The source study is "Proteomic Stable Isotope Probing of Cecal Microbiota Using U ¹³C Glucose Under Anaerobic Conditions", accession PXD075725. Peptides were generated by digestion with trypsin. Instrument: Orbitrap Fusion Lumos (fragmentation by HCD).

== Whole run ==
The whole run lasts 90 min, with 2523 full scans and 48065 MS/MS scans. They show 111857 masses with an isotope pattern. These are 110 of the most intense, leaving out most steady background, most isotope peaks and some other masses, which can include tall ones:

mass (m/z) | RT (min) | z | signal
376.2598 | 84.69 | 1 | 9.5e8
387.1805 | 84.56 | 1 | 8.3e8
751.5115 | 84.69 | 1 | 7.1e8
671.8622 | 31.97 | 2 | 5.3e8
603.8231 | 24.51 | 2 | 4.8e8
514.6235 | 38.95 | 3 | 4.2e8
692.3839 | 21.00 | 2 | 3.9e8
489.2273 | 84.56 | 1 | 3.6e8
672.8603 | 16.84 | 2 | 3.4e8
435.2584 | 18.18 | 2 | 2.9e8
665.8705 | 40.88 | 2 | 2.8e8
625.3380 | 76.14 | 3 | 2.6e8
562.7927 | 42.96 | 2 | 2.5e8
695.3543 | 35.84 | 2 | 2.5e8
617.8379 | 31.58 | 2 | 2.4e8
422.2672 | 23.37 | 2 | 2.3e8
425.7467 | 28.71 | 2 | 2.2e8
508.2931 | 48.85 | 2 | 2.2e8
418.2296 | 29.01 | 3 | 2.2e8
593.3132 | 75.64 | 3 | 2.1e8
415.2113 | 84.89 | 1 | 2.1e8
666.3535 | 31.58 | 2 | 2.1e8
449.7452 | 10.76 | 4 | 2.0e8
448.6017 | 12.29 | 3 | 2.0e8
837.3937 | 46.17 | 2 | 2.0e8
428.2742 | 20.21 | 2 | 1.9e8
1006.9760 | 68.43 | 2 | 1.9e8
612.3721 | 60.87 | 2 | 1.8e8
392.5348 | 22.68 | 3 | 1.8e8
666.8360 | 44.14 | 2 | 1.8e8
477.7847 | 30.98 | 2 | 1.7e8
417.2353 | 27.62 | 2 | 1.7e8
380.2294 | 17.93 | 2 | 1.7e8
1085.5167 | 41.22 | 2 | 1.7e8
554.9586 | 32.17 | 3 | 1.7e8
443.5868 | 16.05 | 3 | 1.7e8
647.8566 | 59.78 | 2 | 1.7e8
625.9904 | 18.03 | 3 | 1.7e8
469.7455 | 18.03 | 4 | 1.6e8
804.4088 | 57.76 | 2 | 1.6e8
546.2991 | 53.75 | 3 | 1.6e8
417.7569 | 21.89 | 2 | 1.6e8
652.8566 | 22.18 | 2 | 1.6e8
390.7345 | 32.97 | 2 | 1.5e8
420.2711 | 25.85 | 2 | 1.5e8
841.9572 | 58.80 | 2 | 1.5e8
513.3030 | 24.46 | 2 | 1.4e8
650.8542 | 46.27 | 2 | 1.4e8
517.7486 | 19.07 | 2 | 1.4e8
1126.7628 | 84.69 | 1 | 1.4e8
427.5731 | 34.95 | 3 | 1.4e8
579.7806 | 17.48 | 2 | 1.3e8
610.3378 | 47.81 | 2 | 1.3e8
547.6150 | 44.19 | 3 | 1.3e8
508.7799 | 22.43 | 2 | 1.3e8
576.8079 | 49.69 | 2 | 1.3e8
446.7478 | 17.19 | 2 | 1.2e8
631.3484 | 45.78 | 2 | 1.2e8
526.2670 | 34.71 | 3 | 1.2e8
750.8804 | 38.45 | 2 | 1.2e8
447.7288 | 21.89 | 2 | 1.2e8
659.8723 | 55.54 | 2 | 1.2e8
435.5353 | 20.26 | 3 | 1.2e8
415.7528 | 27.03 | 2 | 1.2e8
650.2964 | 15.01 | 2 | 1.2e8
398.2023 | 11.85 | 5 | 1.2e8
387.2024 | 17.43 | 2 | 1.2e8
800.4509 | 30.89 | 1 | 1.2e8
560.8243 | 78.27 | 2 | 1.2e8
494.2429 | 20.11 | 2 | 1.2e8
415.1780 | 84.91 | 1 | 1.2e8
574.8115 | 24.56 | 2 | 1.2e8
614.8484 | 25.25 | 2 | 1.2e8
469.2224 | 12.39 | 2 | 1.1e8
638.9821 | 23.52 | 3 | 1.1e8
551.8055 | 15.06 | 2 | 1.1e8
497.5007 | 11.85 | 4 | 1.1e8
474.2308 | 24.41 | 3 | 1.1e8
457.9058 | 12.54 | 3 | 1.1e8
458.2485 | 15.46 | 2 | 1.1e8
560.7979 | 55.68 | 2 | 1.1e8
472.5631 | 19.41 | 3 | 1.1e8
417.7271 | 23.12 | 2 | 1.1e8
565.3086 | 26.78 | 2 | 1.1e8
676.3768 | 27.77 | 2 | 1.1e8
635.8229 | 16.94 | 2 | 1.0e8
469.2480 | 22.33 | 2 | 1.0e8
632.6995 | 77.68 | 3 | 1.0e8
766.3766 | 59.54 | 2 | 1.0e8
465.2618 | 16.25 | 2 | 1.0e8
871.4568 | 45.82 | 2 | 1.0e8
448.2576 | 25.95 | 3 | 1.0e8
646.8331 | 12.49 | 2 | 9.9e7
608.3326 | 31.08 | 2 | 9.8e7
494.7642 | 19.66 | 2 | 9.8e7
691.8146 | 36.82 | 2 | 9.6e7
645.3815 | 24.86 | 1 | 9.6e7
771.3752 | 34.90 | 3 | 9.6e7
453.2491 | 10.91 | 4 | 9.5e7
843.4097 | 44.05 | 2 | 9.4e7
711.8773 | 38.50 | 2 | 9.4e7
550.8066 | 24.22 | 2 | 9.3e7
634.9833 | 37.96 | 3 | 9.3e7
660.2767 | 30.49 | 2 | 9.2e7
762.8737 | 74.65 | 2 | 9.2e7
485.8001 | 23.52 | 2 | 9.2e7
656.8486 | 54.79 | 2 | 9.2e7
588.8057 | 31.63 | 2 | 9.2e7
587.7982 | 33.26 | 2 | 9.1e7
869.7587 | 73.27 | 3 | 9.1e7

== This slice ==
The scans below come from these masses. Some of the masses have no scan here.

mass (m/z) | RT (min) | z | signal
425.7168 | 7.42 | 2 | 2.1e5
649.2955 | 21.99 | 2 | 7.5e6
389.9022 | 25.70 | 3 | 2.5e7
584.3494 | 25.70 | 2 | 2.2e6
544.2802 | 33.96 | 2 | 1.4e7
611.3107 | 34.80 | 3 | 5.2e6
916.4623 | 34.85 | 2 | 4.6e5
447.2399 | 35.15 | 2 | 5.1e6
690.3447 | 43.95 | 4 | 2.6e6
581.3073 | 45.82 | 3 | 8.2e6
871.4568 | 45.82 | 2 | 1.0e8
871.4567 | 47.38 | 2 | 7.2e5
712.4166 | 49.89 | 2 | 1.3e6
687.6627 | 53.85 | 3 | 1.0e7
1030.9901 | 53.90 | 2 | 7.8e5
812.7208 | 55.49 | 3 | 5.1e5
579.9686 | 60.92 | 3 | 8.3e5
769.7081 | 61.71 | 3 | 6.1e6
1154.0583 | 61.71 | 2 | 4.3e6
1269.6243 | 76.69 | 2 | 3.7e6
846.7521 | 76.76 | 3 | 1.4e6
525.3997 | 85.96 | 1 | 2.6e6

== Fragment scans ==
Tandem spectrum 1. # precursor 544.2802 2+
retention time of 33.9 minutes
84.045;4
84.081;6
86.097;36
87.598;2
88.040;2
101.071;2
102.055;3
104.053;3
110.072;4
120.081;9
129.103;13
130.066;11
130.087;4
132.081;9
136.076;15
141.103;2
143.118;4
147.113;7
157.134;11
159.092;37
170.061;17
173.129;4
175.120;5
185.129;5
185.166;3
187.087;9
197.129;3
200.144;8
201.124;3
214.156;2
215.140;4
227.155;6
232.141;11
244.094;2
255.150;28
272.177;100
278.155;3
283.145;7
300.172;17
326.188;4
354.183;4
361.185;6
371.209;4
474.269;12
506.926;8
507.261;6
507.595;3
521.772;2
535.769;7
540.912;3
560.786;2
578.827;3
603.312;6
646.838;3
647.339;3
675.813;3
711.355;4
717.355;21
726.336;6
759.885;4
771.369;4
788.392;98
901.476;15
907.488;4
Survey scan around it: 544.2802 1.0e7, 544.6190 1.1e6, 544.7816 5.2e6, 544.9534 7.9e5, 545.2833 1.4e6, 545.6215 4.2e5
Best hit: WIANELEGR - secure, 99%
Fragment annotation:
m/z 84.045: imm. E-18
m/z 86.097: imm. L/I
m/z 102.055: imm. E
m/z 157.134: internal IA-28
m/z 159.092: imm. W
m/z 175.120: y(1)
m/z 185.129: internal IA
m/z 232.141: y(2)
m/z 244.094: internal NE
m/z 272.177: a(2)
m/z 300.172: b(2)
m/z 361.185: y(3)
m/z 371.209: b(3)
m/z 474.269: y(4)
m/z 535.769: prec-17^2
m/z 603.312: y(5)
m/z 717.355: y(6)
m/z 771.369: y(7)-17
m/z 788.392: y(7)
m/z 901.476: y(8)

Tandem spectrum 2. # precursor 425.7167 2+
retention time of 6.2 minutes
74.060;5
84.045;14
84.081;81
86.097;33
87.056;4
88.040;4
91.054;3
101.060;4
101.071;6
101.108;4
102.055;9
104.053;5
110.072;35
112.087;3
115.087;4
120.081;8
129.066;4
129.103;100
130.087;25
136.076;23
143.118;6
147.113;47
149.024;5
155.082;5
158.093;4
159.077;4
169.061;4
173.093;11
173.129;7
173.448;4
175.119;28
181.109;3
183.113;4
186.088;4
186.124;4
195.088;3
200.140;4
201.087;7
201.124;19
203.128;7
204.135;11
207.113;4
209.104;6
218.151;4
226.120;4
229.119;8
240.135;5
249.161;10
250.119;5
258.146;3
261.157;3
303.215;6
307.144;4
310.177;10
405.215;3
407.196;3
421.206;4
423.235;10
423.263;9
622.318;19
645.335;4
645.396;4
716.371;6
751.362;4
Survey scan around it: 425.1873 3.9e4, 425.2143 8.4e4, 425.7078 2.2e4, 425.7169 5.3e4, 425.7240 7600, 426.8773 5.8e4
Best hit: VESSTTAR - outside chance, 30% / none of these - favoured, 70%
Fragment annotation:
m/z 74.060: imm. T
m/z 84.045: imm. E-18
m/z 102.055: imm. E
m/z 112.087: imm. R-17
m/z 158.093: y(1)-17
m/z 175.119: y(1)
m/z 201.124: a(2)
m/z 229.119: b(2)
m/z 622.318: y(6)
m/z 751.362: y(7)

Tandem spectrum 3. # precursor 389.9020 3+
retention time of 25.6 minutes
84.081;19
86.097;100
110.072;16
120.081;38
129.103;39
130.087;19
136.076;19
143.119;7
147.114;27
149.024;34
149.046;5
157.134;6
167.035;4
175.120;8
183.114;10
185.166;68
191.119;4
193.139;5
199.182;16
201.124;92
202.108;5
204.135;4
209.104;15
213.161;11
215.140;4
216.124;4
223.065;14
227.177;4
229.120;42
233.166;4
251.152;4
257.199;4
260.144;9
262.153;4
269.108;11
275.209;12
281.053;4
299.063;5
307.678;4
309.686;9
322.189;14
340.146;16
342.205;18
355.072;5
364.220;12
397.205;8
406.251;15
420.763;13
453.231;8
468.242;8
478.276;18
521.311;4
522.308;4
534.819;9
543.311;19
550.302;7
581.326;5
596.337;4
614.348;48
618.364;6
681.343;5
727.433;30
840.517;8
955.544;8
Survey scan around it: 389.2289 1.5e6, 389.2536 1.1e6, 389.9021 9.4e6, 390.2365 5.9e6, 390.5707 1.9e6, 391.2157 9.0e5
Best hit: VLDLIAHMKK - secure, 99%
Fragment annotation:
m/z 84.081: imm. K-17
m/z 86.097: imm. L/I
m/z 110.072: imm. H
m/z 129.103: y(1)-18
m/z 130.087: y(1)-17
m/z 147.114: y(1)
m/z 185.166: a(2)
m/z 199.182: internal LI-28
m/z 201.124: internal LD-28
m/z 209.104: internal AH
m/z 213.161: b(2)
m/z 227.177: internal LI
m/z 229.120: internal LD
m/z 257.199: y(2)-18
m/z 260.144: internal MK
m/z 269.108: internal HM
m/z 275.209: y(2)
m/z 307.678: y(5)^2
m/z 322.189: internal IAH
m/z 340.146: internal AHM
m/z 342.205: internal LDL
m/z 364.220: y(6)^2
m/z 397.205: internal HMK
m/z 406.251: y(3)
m/z 420.763: y(7)^2
m/z 453.231: internal IAHM
m/z 468.242: internal AHMK
m/z 478.276: y(8)^2
m/z 534.819: y(9)^2
m/z 543.311: y(4)
m/z 614.348: y(5)
m/z 727.433: y(6)
m/z 840.517: y(7)
m/z 955.544: y(8)

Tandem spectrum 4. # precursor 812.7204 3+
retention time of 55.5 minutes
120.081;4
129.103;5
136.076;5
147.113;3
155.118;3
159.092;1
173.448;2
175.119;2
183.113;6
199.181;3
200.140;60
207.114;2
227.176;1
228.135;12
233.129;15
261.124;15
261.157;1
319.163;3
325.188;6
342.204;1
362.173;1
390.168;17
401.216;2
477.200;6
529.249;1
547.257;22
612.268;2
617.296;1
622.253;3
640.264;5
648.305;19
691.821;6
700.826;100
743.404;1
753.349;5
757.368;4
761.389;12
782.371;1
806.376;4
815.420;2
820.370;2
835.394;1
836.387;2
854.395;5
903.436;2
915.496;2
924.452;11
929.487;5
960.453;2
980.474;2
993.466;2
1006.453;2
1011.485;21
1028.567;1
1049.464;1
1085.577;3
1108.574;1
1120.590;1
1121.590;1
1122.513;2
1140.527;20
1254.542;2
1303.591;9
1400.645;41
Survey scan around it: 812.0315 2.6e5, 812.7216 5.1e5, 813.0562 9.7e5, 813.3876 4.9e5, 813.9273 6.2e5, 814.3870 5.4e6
Best hit: none found

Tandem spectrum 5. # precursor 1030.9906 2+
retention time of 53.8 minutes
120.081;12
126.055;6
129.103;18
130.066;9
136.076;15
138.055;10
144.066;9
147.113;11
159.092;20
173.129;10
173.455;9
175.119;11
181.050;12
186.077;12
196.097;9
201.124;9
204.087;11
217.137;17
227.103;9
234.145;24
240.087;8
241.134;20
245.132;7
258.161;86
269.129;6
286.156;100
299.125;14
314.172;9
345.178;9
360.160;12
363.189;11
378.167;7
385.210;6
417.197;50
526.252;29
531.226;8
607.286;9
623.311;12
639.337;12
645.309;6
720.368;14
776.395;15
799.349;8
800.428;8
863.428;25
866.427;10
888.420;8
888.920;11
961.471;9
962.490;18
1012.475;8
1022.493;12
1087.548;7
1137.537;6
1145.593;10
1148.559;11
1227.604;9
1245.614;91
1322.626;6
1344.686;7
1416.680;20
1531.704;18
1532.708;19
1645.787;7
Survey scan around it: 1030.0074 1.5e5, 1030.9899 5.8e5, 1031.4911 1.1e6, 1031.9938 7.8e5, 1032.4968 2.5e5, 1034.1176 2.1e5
Best hit: WVMIDGNPGEVSHIYESK - secure, 99%
Fragment annotation:
m/z 129.103: y(1)-18
m/z 136.076: imm. Y
m/z 147.113: y(1)
m/z 159.092: imm. W
m/z 217.137: internal MI-28
m/z 234.145: y(2)
m/z 245.132: internal MI
m/z 258.161: a(2)
m/z 286.156: b(2)
m/z 345.178: y(3)-18
m/z 360.160: internal MID
m/z 363.189: y(3)
m/z 417.197: b(3)
m/z 526.252: y(4)
m/z 607.286: internal PGEVSH
m/z 623.311: y(11)^2
m/z 639.337: y(5)
m/z 645.309: b(5)
m/z 776.395: y(6)
m/z 799.349: b(7)-17
m/z 863.428: y(7)
m/z 888.420: y(16)^2
m/z 888.920: y(16)^2 M+1
m/z 962.490: y(8)
m/z 1148.559: y(10)
m/z 1227.604: y(11)-18
m/z 1245.614: y(11)
m/z 1416.680: y(13)
m/z 1531.704: y(14)
m/z 1532.708: y(14) M+1

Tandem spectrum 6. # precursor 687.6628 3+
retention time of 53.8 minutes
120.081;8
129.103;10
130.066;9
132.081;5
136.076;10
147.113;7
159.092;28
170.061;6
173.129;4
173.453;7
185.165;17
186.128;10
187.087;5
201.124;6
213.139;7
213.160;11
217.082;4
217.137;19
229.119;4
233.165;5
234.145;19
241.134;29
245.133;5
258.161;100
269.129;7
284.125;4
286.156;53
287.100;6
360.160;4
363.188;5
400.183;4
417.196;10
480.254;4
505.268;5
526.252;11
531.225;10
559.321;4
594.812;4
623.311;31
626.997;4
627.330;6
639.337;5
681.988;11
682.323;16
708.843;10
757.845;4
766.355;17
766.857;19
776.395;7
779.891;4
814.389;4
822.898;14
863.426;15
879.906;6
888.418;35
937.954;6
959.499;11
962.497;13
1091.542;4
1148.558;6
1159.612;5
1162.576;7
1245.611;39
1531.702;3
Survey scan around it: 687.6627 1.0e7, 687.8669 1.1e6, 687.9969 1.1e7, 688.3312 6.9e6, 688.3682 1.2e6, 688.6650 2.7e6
The same neutral mass as scan 5, at another charge and at about the same time. The peaks in common include that scan's y(6), y(7), y(8), y(10), y(11), y(11)^2, y(14) and y(16)^2.
Best hit: WVMIDGNPGEVSHIYESK - secure, 99%
Fragment annotation:
m/z 129.103: y(1)-18
m/z 136.076: imm. Y
m/z 147.113: y(1)
m/z 159.092: imm. W
m/z 201.124: internal ID-28
m/z 217.082: internal ES
m/z 217.137: internal MI-28
m/z 229.119: internal ID
m/z 234.145: y(2)
m/z 245.133: internal MI
m/z 258.161: a(2)
m/z 284.125: internal PGE
m/z 286.156: b(2)
m/z 287.100: internal DGN
m/z 360.160: internal MID
m/z 363.188: y(3)
m/z 400.183: internal IDGN
m/z 417.196: b(3)
m/z 526.252: y(4)
m/z 623.311: y(11)^2
m/z 639.337: y(5)
m/z 681.988: prec-17^3
m/z 682.323: prec-17^3 M+1
m/z 708.843: y(13)^2
m/z 757.845: y(14)-17^2
m/z 766.355: y(14)^2
m/z 766.857: y(14)^2 M+1
m/z 776.395: y(6)
m/z 814.389: y(15)-17^2
m/z 822.898: y(15)^2
m/z 863.426: y(7)
m/z 879.906: y(16)-17^2
m/z 888.418: y(16)^2
m/z 937.954: y(17)^2
m/z 962.497: y(8)
m/z 1091.542: y(9)
m/z 1148.558: y(10)
m/z 1245.611: y(11)
m/z 1531.702: y(14)

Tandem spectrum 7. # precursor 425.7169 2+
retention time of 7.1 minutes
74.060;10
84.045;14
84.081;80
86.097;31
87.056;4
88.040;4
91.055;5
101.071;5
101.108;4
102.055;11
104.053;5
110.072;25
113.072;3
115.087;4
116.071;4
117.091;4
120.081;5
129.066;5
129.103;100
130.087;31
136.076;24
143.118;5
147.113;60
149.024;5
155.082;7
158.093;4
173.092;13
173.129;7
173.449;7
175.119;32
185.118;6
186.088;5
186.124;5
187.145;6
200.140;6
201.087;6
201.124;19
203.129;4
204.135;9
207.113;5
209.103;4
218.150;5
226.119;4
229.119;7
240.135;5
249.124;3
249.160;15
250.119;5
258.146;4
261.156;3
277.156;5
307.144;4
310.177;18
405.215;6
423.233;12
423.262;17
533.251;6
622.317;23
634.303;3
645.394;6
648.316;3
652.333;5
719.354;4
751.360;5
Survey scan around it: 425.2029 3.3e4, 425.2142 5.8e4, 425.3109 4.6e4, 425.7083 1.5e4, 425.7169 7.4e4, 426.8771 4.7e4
Best hit: VESSTTAR - outside chance, 35% / none of these - favoured, 65%
Fragment annotation:
m/z 74.060: imm. T
m/z 84.045: imm. E-18
m/z 102.055: imm. E
m/z 158.093: y(1)-17
m/z 175.119: y(1)
m/z 201.124: a(2)
m/z 229.119: b(2)
m/z 622.317: y(6)
m/z 751.360: y(7)

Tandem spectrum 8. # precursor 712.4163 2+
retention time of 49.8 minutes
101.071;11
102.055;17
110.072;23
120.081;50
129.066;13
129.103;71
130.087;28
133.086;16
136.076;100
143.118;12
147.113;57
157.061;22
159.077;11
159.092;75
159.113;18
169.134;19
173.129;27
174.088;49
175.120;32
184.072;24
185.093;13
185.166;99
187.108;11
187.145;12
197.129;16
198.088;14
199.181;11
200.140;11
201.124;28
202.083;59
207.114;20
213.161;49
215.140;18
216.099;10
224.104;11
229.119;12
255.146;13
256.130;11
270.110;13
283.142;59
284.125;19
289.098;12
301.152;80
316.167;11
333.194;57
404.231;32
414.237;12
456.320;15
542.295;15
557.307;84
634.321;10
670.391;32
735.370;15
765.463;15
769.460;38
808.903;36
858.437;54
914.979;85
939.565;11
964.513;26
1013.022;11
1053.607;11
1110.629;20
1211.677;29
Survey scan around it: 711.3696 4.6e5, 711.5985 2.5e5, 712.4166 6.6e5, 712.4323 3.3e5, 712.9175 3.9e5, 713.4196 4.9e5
Best hit: VITGGGGLVIPGVER - secure, 99%
Fragment annotation:
m/z 102.055: imm. E
m/z 175.120: y(1)
m/z 185.166: a(2)
m/z 198.088: internal TGG-18
m/z 213.161: b(2)
m/z 216.099: internal TGG
m/z 542.295: b(7)
m/z 557.307: y(5)
m/z 670.391: y(6)
m/z 769.460: y(7)
m/z 939.565: y(9)
m/z 1053.607: y(11)
m/z 1110.629: y(12)
m/z 1211.677: y(13)

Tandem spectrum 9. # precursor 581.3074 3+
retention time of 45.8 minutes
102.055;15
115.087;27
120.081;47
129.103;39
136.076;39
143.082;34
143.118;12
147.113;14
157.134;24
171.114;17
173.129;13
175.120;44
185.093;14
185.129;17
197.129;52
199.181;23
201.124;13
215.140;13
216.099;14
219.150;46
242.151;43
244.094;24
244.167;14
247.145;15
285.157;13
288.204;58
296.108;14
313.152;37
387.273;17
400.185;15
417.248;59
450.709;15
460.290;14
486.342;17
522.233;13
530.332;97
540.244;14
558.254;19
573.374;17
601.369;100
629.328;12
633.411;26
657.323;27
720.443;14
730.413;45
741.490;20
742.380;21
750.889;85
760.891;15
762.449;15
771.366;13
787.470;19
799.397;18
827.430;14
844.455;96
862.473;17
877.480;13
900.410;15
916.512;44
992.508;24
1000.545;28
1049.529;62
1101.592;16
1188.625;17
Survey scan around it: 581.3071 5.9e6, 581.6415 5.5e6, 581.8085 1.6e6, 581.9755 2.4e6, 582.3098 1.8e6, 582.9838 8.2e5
Best hit: AAVPSGASTGVNEALELR - secure, 99%
Fragment annotation:
m/z 102.055: imm. E
m/z 115.087: a(2)
m/z 143.082: b(2)
m/z 143.118: internal AV-28
m/z 157.134: internal AL-28
m/z 171.114: internal AV
m/z 175.120: y(1)
m/z 185.093: internal PS
m/z 185.129: internal AL
m/z 197.129: internal VP
m/z 216.099: internal SGA
m/z 242.151: b(3)
m/z 244.094: internal NE
m/z 288.204: y(2)
m/z 313.152: internal PSGA
m/z 400.185: internal GVNE
m/z 417.248: y(3)
m/z 530.332: y(4)
m/z 601.369: y(5)
m/z 730.413: y(6)
m/z 742.380: b(9)
m/z 750.889: y(15)^2
m/z 799.397: b(10)
m/z 827.430: y(7)-17
m/z 844.455: y(7)
m/z 1000.545: y(9)
m/z 1101.592: y(10)
m/z 1188.625: y(11)

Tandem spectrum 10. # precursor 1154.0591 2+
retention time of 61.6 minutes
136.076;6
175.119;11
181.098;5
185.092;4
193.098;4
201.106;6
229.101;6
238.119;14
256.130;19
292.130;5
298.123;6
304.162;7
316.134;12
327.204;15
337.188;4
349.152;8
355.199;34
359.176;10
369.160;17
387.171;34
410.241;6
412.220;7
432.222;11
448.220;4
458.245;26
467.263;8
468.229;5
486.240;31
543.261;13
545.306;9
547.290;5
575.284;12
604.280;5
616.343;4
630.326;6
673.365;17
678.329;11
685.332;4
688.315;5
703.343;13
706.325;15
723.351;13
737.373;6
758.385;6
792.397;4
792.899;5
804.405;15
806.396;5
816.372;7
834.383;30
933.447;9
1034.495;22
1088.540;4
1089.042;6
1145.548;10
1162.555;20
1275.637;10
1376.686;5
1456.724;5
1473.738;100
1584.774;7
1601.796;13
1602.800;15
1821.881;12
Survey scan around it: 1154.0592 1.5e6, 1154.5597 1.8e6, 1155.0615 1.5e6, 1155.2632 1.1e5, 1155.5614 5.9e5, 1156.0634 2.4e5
Best hit: MPSAVGYQPTLQTEMGALQER - secure, 99%
Fragment annotation:
m/z 136.076: imm. Y
m/z 175.119: y(1)
m/z 185.092: internal PS
m/z 201.106: a(2)
m/z 229.101: b(2)
m/z 238.119: internal PSA-18
m/z 256.130: internal PSA
m/z 292.130: internal YQ
m/z 298.123: b(3)-18
m/z 304.162: y(2)
m/z 316.134: b(3)
m/z 349.152: internal GYQ
m/z 355.199: internal PSAV
m/z 359.176: a(4)
m/z 369.160: b(4)-18
m/z 387.171: b(4)
m/z 412.220: internal PSAVG
m/z 432.222: y(3)
m/z 448.220: internal VGYQ
m/z 458.245: a(5)
m/z 468.229: b(5)-18
m/z 486.240: b(5)
m/z 543.261: b(6)
m/z 545.306: y(4)
m/z 575.284: internal PSAVGY
m/z 616.343: y(5)
m/z 673.365: y(6)
m/z 678.329: a(7)
m/z 688.315: b(7)-18
m/z 706.325: b(7)
m/z 737.373: y(13)^2
m/z 792.397: y(14)-18^2
m/z 792.899: y(14)-18^2 M+1
m/z 804.405: y(7)
m/z 816.372: b(8)-18
m/z 834.383: b(8)
m/z 933.447: y(8)
m/z 1034.495: y(9)
m/z 1088.540: y(20)^2
m/z 1089.042: y(20)^2 M+1
m/z 1162.555: y(10)
m/z 1275.637: y(11)
m/z 1376.686: y(12)
m/z 1456.724: y(13)-17
m/z 1473.738: y(13)
m/z 1584.774: y(14)-17
m/z 1601.796: y(14)
m/z 1602.800: y(14) M+1
m/z 1821.881: y(16)

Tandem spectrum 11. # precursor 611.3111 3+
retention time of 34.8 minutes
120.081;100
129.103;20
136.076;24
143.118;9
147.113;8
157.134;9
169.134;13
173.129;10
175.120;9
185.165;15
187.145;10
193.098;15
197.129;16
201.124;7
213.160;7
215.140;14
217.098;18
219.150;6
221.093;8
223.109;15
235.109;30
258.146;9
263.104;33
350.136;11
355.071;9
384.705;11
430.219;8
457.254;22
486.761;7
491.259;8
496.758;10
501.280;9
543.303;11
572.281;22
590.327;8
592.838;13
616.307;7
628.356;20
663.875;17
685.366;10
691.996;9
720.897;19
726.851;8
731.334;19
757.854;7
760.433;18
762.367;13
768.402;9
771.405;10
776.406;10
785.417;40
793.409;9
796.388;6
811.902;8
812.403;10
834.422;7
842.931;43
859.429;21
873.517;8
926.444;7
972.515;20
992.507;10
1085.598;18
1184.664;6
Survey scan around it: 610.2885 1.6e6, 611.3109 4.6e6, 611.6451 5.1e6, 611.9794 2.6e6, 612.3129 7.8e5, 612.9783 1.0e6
Best hit: FDENAAVIIKDDQTPR - secure, 99%
Fragment annotation:
m/z 120.081: imm. F
m/z 175.120: y(1)
m/z 185.165: internal VI-28
m/z 213.160: internal VI
m/z 235.109: a(2)
m/z 263.104: b(2)
m/z 430.219: y(7)^2
m/z 486.761: y(8)^2
m/z 501.280: y(4)
m/z 543.303: y(9)^2
m/z 592.838: y(10)^2
m/z 616.307: y(5)
m/z 628.356: y(11)^2
m/z 663.875: y(12)^2
m/z 720.897: y(13)^2
m/z 731.334: y(6)
m/z 776.406: y(14)-18^2
m/z 785.417: y(14)^2
m/z 834.422: y(15)-17^2
m/z 842.931: y(15)^2
m/z 859.429: y(7)
m/z 972.515: y(8)
m/z 1085.598: y(9)
m/z 1184.664: y(10)

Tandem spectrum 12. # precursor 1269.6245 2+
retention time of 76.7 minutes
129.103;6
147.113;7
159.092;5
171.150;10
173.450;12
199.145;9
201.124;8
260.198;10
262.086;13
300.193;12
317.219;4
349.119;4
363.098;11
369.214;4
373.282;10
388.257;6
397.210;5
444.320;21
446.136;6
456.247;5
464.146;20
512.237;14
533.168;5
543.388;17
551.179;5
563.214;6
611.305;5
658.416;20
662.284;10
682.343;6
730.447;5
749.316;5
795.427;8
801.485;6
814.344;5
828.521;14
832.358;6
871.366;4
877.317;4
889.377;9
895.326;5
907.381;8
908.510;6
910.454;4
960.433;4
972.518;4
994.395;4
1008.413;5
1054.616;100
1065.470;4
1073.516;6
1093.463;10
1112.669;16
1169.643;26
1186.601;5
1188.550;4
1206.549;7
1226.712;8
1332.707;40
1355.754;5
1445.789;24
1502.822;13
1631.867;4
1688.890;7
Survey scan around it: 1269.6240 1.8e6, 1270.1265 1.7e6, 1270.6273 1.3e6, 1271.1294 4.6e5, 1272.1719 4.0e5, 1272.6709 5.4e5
Best hit: VVTC(cam)SDSTGWIYDPEGIDVALLK - secure, 99%
Fragment annotation:
m/z 129.103: y(1)-18
m/z 147.113: y(1)
m/z 159.092: imm. W
m/z 171.150: a(2)
m/z 199.145: b(2)
m/z 201.124: internal VT
m/z 260.198: y(2)
m/z 262.086: internal TC(cam)
m/z 300.193: b(3)
m/z 349.119: internal TC(cam)S
m/z 363.098: internal C(cam)SD
m/z 373.282: y(3)
m/z 397.210: internal PEGI
m/z 444.320: y(4)
m/z 464.146: internal TC(cam)SD
m/z 512.237: internal PEGID
m/z 543.388: y(5)
m/z 611.305: internal PEGIDV
m/z 658.416: y(6)
m/z 662.284: b(6)
m/z 749.316: b(7)
m/z 828.521: y(8)
m/z 832.358: b(8)-18
m/z 889.377: b(9)-18
m/z 907.381: b(9)
m/z 1054.616: y(10)
m/z 1065.470: a(10)
m/z 1093.463: b(10)
m/z 1169.643: y(11)
m/z 1206.549: b(11)
m/z 1332.707: y(12)
m/z 1445.789: y(13)
m/z 1631.867: y(14)
m/z 1688.890: y(15)

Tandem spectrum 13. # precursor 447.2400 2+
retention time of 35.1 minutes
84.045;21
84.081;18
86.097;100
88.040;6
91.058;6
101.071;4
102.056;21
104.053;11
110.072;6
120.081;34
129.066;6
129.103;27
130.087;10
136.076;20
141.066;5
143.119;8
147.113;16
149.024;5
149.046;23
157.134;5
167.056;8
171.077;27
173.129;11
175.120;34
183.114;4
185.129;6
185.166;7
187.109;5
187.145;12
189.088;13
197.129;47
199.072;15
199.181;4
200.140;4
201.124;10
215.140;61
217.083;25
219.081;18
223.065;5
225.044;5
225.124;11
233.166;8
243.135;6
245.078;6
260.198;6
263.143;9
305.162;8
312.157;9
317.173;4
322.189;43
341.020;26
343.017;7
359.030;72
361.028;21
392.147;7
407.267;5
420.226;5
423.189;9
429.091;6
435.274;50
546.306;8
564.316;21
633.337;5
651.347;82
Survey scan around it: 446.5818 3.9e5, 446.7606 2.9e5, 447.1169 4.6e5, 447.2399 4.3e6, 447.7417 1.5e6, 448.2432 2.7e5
Best hit: ELSEIFR - secure, 98%
Fragment annotation:
m/z 84.045: imm. E-18
m/z 86.097: imm. L/I
m/z 102.056: a(1)
m/z 120.081: imm. F
m/z 173.129: internal LS-28
m/z 175.120: y(1)
m/z 183.114: internal LS-18
m/z 189.088: internal SE-28
m/z 199.072: internal SE-18
m/z 201.124: internal LS
m/z 215.140: a(2)
m/z 217.083: internal SE
m/z 225.124: b(2)-18
m/z 243.135: b(2)
m/z 305.162: y(2)-17
m/z 312.157: b(3)-18
m/z 317.173: y(5)-18^2
m/z 322.189: y(2)
m/z 435.274: y(3)
m/z 546.306: y(4)-18
m/z 564.316: y(4)
m/z 633.337: y(5)-18
m/z 651.347: y(5)

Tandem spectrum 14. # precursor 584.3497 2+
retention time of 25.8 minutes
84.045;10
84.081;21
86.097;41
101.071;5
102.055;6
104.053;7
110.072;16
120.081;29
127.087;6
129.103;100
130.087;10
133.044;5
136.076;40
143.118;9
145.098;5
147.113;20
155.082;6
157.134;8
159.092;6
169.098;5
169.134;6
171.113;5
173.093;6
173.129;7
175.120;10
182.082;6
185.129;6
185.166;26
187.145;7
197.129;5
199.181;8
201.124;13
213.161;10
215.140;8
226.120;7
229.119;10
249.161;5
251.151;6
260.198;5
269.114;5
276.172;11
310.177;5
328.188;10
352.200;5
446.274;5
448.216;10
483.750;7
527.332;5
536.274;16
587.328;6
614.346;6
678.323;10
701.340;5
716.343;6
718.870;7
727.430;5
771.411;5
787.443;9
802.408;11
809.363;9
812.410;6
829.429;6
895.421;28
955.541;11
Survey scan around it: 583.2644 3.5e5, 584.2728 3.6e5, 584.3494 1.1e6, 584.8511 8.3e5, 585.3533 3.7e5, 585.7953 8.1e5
The same neutral mass as scan 3, at another charge and at about the same time. Shared peaks include that scan's b(2), y(1), y(5), y(6) and y(8).
Best hit: VLDLIAHMKK - secure, 99%
Fragment annotation:
m/z 84.081: imm. K-17
m/z 86.097: imm. L/I
m/z 104.053: imm. M
m/z 110.072: imm. H
m/z 129.103: y(1)-18
m/z 130.087: y(1)-17
m/z 147.113: y(1)
m/z 185.166: a(2)
m/z 213.161: b(2)
m/z 310.177: b(3)-18
m/z 328.188: b(3)
m/z 614.346: y(5)
m/z 727.430: y(6)
m/z 955.541: y(8)

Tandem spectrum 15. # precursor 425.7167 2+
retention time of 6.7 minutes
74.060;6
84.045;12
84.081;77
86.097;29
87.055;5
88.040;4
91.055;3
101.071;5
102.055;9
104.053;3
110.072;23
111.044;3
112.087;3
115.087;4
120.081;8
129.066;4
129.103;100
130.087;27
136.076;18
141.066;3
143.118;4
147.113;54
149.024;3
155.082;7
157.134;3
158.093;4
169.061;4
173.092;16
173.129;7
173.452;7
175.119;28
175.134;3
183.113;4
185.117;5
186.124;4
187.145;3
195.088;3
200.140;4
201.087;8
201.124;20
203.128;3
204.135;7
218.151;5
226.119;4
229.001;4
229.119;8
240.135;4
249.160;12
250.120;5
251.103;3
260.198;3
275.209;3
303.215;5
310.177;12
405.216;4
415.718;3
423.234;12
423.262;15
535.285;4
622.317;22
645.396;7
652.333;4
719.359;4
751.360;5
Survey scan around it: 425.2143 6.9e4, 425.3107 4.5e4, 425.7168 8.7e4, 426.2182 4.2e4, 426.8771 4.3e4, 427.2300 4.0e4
Best hit: VESSTTAR - favoured, 65% / none of these - outside chance, 35%
Fragment annotation:
m/z 74.060: imm. T
m/z 84.045: imm. E-18
m/z 102.055: imm. E
m/z 112.087: imm. R-17
m/z 158.093: y(1)-17
m/z 175.119: y(1)
m/z 201.124: a(2)
m/z 229.119: b(2)
m/z 535.285: y(5)
m/z 622.317: y(6)
m/z 751.360: y(7)

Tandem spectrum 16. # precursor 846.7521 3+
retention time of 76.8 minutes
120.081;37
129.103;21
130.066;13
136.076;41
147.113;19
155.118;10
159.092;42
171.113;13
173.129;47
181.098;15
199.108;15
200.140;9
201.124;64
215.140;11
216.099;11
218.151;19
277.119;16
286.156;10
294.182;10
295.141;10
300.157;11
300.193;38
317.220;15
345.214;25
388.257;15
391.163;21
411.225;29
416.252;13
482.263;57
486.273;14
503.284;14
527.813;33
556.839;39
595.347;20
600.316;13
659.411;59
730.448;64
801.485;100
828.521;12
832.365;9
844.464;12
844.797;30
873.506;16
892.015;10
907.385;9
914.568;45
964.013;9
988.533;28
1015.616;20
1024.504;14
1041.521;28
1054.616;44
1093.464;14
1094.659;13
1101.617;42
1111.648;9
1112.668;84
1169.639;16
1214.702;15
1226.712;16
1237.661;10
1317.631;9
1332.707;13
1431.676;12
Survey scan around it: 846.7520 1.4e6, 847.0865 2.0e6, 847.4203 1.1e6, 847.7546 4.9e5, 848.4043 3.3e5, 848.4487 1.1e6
Same neutral mass as scan 12, in a different charge state and at about the same time. Recurring here: that scan's b(3), b(9), b(10), y(1), y(8), y(10), y(11) and y(12).
Best hit: VVTC(cam)SDSTGWIYDPEGIDVALLK - probable, 90%
Fragment annotation:
m/z 129.103: y(1)-18
m/z 136.076: imm. Y
m/z 147.113: y(1)
m/z 159.092: imm. W
m/z 300.193: b(3)
m/z 527.813: y(10)^2
m/z 828.521: y(8)
m/z 907.385: b(9)
m/z 1054.616: y(10)
m/z 1093.464: b(10)
m/z 1169.639: y(11)
m/z 1332.707: y(12)

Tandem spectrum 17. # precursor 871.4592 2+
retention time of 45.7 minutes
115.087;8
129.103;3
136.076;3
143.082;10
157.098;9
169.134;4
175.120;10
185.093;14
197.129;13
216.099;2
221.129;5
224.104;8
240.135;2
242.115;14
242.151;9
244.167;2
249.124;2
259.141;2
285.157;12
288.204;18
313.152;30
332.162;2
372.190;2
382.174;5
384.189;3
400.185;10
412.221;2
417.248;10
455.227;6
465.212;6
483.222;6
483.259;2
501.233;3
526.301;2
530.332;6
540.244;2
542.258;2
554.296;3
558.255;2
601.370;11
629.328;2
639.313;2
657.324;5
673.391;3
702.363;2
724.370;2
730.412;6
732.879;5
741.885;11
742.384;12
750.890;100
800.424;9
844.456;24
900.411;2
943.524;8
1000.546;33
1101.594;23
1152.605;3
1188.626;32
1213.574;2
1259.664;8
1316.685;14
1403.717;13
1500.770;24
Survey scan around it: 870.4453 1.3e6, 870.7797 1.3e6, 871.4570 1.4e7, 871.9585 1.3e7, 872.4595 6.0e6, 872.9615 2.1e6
The same neutral mass as scan 9, at another charge and at about the same time. The peaks in common include that scan's y(4), y(5), y(6), y(7), y(9), y(10), y(11) and y(15)^2.
Best hit: AAVPSGASTGVNEALELR - secure, 99%
Fragment annotation:
m/z 115.087: a(2)
m/z 129.103: internal GV-28
m/z 143.082: b(2)
m/z 157.098: internal GV
m/z 169.134: internal VP-28
m/z 175.120: y(1)
m/z 185.093: internal PS
m/z 197.129: internal VP
m/z 216.099: internal SGA
m/z 224.104: internal PSG-18
m/z 242.115: internal PSG
m/z 242.151: b(3)
m/z 288.204: y(2)
m/z 313.152: internal PSGA
m/z 372.190: internal TGVN
m/z 400.185: internal GVNE
m/z 417.248: y(3)
m/z 483.259: b(6)
m/z 501.233: internal PSGAST
m/z 526.301: a(7)
m/z 530.332: y(4)
m/z 554.296: b(7)
m/z 601.370: y(5)
m/z 702.363: y(14)^2
m/z 724.370: b(9)-18
m/z 730.412: y(6)
m/z 741.885: y(15)-18^2
m/z 742.384: y(15)-18^2 M+1
m/z 750.890: y(15)^2
m/z 800.424: y(16)^2
m/z 844.456: y(7)
m/z 943.524: y(8)
m/z 1000.546: y(9)
m/z 1101.594: y(10)
m/z 1188.626: y(11)
m/z 1259.664: y(12)
m/z 1316.685: y(13)
m/z 1403.717: y(14)
m/z 1500.770: y(15)

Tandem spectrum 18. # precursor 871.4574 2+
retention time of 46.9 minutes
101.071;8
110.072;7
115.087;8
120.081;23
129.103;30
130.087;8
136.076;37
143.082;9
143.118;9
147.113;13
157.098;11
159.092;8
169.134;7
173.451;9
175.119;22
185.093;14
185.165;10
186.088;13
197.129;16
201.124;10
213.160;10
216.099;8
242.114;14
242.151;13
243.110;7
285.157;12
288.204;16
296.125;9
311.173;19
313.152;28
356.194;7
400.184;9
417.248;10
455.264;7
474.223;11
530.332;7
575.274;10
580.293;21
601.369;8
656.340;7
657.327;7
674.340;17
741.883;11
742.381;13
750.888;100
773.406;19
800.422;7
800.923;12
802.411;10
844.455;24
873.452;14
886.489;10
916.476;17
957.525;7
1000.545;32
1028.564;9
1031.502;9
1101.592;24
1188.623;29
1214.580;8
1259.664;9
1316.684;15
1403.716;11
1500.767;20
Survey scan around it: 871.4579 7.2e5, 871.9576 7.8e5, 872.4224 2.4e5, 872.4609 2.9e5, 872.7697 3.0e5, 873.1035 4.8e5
The same neutral mass as scan 9, at another charge. Recurring here: scan 9's y(3), y(4), y(5), y(7), y(9), y(10), y(11) and y(15)^2.
Best hit: AAVPSGASTGVNEALELR - secure, 99%
Fragment annotation:
m/z 115.087: a(2)
m/z 129.103: internal GV-28
m/z 143.082: b(2)
m/z 157.098: internal GV
m/z 169.134: internal VP-28
m/z 175.119: y(1)
m/z 185.093: internal PS
m/z 197.129: internal VP
m/z 216.099: internal SGA
m/z 242.114: internal PSG
m/z 242.151: b(3)
m/z 288.204: y(2)
m/z 313.152: internal PSGA
m/z 400.184: internal GVNE
m/z 417.248: y(3)
m/z 530.332: y(4)
m/z 601.369: y(5)
m/z 741.883: y(15)-18^2
m/z 742.381: b(9)
m/z 750.888: y(15)^2
m/z 800.422: y(16)^2
m/z 800.923: y(16)^2 M+1
m/z 844.455: y(7)
m/z 1000.545: y(9)
m/z 1101.592: y(10)
m/z 1188.623: y(11)
m/z 1259.664: y(12)
m/z 1316.684: y(13)
m/z 1403.716: y(14)
m/z 1500.767: y(15)

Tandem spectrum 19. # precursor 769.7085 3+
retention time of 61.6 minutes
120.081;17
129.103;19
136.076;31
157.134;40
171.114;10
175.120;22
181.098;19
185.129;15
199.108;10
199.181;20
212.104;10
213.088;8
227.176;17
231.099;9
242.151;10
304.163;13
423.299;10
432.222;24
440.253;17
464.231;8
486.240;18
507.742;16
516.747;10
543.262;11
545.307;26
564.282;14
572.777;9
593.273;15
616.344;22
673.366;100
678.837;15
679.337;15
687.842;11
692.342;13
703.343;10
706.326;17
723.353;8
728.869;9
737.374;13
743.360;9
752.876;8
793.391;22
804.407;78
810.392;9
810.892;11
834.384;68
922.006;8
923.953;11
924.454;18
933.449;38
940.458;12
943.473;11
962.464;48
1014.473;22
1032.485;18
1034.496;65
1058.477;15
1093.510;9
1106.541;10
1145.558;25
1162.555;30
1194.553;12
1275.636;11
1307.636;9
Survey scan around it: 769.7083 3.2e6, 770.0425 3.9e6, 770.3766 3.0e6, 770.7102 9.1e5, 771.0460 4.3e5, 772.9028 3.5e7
Same neutral mass as scan 10, at another charge and at about the same time. Recurring here: scan 10's y(5), y(6), y(7), y(8), y(9), y(10), y(11) and y(13)^2.
Best hit: MPSAVGYQPTLQTEMGALQER - secure, 98%
Fragment annotation:
m/z 136.076: imm. Y
m/z 157.134: internal AL-28
m/z 171.114: internal AV
m/z 175.120: y(1)
m/z 181.098: internal PT-18
m/z 185.129: internal AL
m/z 199.108: internal PT
m/z 213.088: internal TE-18
m/z 231.099: internal TE
m/z 242.151: internal LQ
m/z 304.163: y(2)
m/z 432.222: y(3)
m/z 440.253: internal QPTL
m/z 486.240: b(5)
m/z 543.262: b(6)
m/z 545.307: y(4)
m/z 572.777: y(10)-18^2
m/z 616.344: y(5)
m/z 673.366: y(6)
m/z 706.326: b(7)
m/z 728.869: y(13)-17^2
m/z 737.374: y(13)^2
m/z 804.407: y(7)
m/z 834.384: b(8)
m/z 933.449: y(8)
m/z 1014.473: b(10)-18
m/z 1032.485: b(10)
m/z 1034.496: y(9)
m/z 1162.555: y(10)
m/z 1275.636: y(11)

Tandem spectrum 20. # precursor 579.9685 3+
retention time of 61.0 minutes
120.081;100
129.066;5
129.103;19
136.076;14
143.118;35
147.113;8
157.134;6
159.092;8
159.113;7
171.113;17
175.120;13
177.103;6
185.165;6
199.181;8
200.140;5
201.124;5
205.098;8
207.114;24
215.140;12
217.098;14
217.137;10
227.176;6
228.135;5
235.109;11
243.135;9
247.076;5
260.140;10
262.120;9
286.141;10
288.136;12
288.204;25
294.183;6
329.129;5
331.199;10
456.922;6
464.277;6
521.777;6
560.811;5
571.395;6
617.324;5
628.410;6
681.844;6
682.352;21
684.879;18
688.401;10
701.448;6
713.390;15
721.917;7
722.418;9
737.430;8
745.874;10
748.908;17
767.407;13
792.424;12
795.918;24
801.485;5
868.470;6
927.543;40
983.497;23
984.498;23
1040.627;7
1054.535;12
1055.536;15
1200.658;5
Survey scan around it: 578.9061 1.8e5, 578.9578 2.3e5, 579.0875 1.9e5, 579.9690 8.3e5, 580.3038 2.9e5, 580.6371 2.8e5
Best hit: FGGLNEVESVRFDLR - secure, 99%
Fragment annotation:
m/z 120.081: imm. F
m/z 175.120: y(1)
m/z 177.103: a(2)
m/z 205.098: b(2)
m/z 228.135: internal GGL
m/z 262.120: b(3)
m/z 288.204: y(2)
m/z 560.811: y(9)^2
m/z 682.352: y(11)^2
m/z 767.407: y(13)^2
m/z 795.918: y(14)^2

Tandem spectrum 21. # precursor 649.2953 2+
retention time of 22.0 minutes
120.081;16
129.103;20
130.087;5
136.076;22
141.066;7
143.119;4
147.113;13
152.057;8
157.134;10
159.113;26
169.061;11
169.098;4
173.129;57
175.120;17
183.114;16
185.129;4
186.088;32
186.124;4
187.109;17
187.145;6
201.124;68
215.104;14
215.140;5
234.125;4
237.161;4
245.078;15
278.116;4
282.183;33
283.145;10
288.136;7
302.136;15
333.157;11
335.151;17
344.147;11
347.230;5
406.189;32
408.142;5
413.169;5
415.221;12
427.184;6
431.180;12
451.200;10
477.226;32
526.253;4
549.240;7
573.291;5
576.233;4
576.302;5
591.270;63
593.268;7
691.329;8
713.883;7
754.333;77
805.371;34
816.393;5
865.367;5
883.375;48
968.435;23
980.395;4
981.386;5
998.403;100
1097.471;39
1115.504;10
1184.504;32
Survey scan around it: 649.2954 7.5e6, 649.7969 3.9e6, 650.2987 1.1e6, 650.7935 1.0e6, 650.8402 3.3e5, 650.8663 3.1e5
Best hit: ISVDEYNAAC(cam)R - secure, 99%
Fragment annotation:
m/z 136.076: imm. Y
m/z 159.113: internal SV-28
m/z 169.098: internal SV-18
m/z 173.129: a(2)
m/z 175.120: y(1)
m/z 183.114: b(2)-18
m/z 186.088: internal NA
m/z 187.109: internal SV
m/z 201.124: b(2)
m/z 215.104: internal VD
m/z 245.078: internal DE
m/z 278.116: internal YN
m/z 282.183: b(3)-18
m/z 302.136: internal SVD
m/z 335.151: y(2)
m/z 344.147: internal VDE
m/z 406.189: y(3)
m/z 408.142: internal DEY
m/z 415.221: b(4)
m/z 431.180: internal SVDE
m/z 477.226: y(4)
m/z 526.253: b(5)-18
m/z 549.240: y(9)^2
m/z 591.270: y(5)
m/z 754.333: y(6)
m/z 865.367: y(7)-18
m/z 883.375: y(7)
m/z 980.395: y(8)-18
m/z 981.386: y(8)-17
m/z 998.403: y(8)
m/z 1097.471: y(9)
m/z 1184.504: y(10)

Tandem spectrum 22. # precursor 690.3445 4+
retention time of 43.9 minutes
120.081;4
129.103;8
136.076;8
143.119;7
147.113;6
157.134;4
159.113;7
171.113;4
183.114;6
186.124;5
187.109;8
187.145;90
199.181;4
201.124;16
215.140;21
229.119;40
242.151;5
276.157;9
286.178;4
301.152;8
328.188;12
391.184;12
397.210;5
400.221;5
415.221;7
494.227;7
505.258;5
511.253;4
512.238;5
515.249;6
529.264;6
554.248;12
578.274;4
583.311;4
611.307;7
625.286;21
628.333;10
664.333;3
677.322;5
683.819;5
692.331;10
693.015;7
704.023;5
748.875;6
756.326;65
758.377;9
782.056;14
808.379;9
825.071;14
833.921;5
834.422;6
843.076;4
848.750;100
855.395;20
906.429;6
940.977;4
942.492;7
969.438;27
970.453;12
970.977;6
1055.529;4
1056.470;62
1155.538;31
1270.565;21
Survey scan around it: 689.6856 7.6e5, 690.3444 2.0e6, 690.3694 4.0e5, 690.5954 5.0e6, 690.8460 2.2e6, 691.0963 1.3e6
Best hit: TIAEAYGIKAEDVAHRDNLADAVC(cam)R - probable, 90%
Fragment annotation:
m/z 136.076: imm. Y
m/z 187.145: a(2)
m/z 215.140: b(2)
m/z 286.178: b(3)
m/z 397.210: b(4)-18
m/z 415.221: b(4)
m/z 505.258: y(4)
m/z 704.023: y(19)^3
m/z 748.875: y(13)^2
m/z 758.377: y(20)^3
m/z 782.056: y(21)^3
m/z 825.071: y(22)^3
m/z 848.750: y(23)^3
m/z 906.429: y(16)^2
m/z 1055.529: y(19)^2

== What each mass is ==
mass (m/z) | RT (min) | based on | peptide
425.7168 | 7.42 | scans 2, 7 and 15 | VESSTTAR (uncertain)
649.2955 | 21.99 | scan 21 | ISVDEYNAAC(cam)R
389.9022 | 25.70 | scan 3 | VLDLIAHMKK
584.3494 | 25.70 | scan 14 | VLDLIAHMKK
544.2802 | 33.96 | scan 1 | WIANELEGR
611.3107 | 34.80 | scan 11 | FDENAAVIIKDDQTPR
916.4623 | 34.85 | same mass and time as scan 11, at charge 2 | FDENAAVIIKDDQTPR
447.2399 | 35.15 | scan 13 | ELSEIFR
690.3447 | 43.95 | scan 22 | TIAEAYGIKAEDVAHRDNLADAVC(cam)R
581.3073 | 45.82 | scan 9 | AAVPSGASTGVNEALELR
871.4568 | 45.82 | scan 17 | AAVPSGASTGVNEALELR
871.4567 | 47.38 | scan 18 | AAVPSGASTGVNEALELR
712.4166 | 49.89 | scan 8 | VITGGGGLVIPGVER
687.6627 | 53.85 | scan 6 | WVMIDGNPGEVSHIYESK
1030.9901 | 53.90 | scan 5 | WVMIDGNPGEVSHIYESK
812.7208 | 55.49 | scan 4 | unknown
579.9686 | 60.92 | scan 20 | FGGLNEVESVRFDLR
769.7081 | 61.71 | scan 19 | MPSAVGYQPTLQTEMGALQER
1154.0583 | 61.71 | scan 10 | MPSAVGYQPTLQTEMGALQER
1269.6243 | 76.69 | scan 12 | VVTC(cam)SDSTGWIYDPEGIDVALLK
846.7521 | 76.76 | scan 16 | VVTC(cam)SDSTGWIYDPEGIDVALLK
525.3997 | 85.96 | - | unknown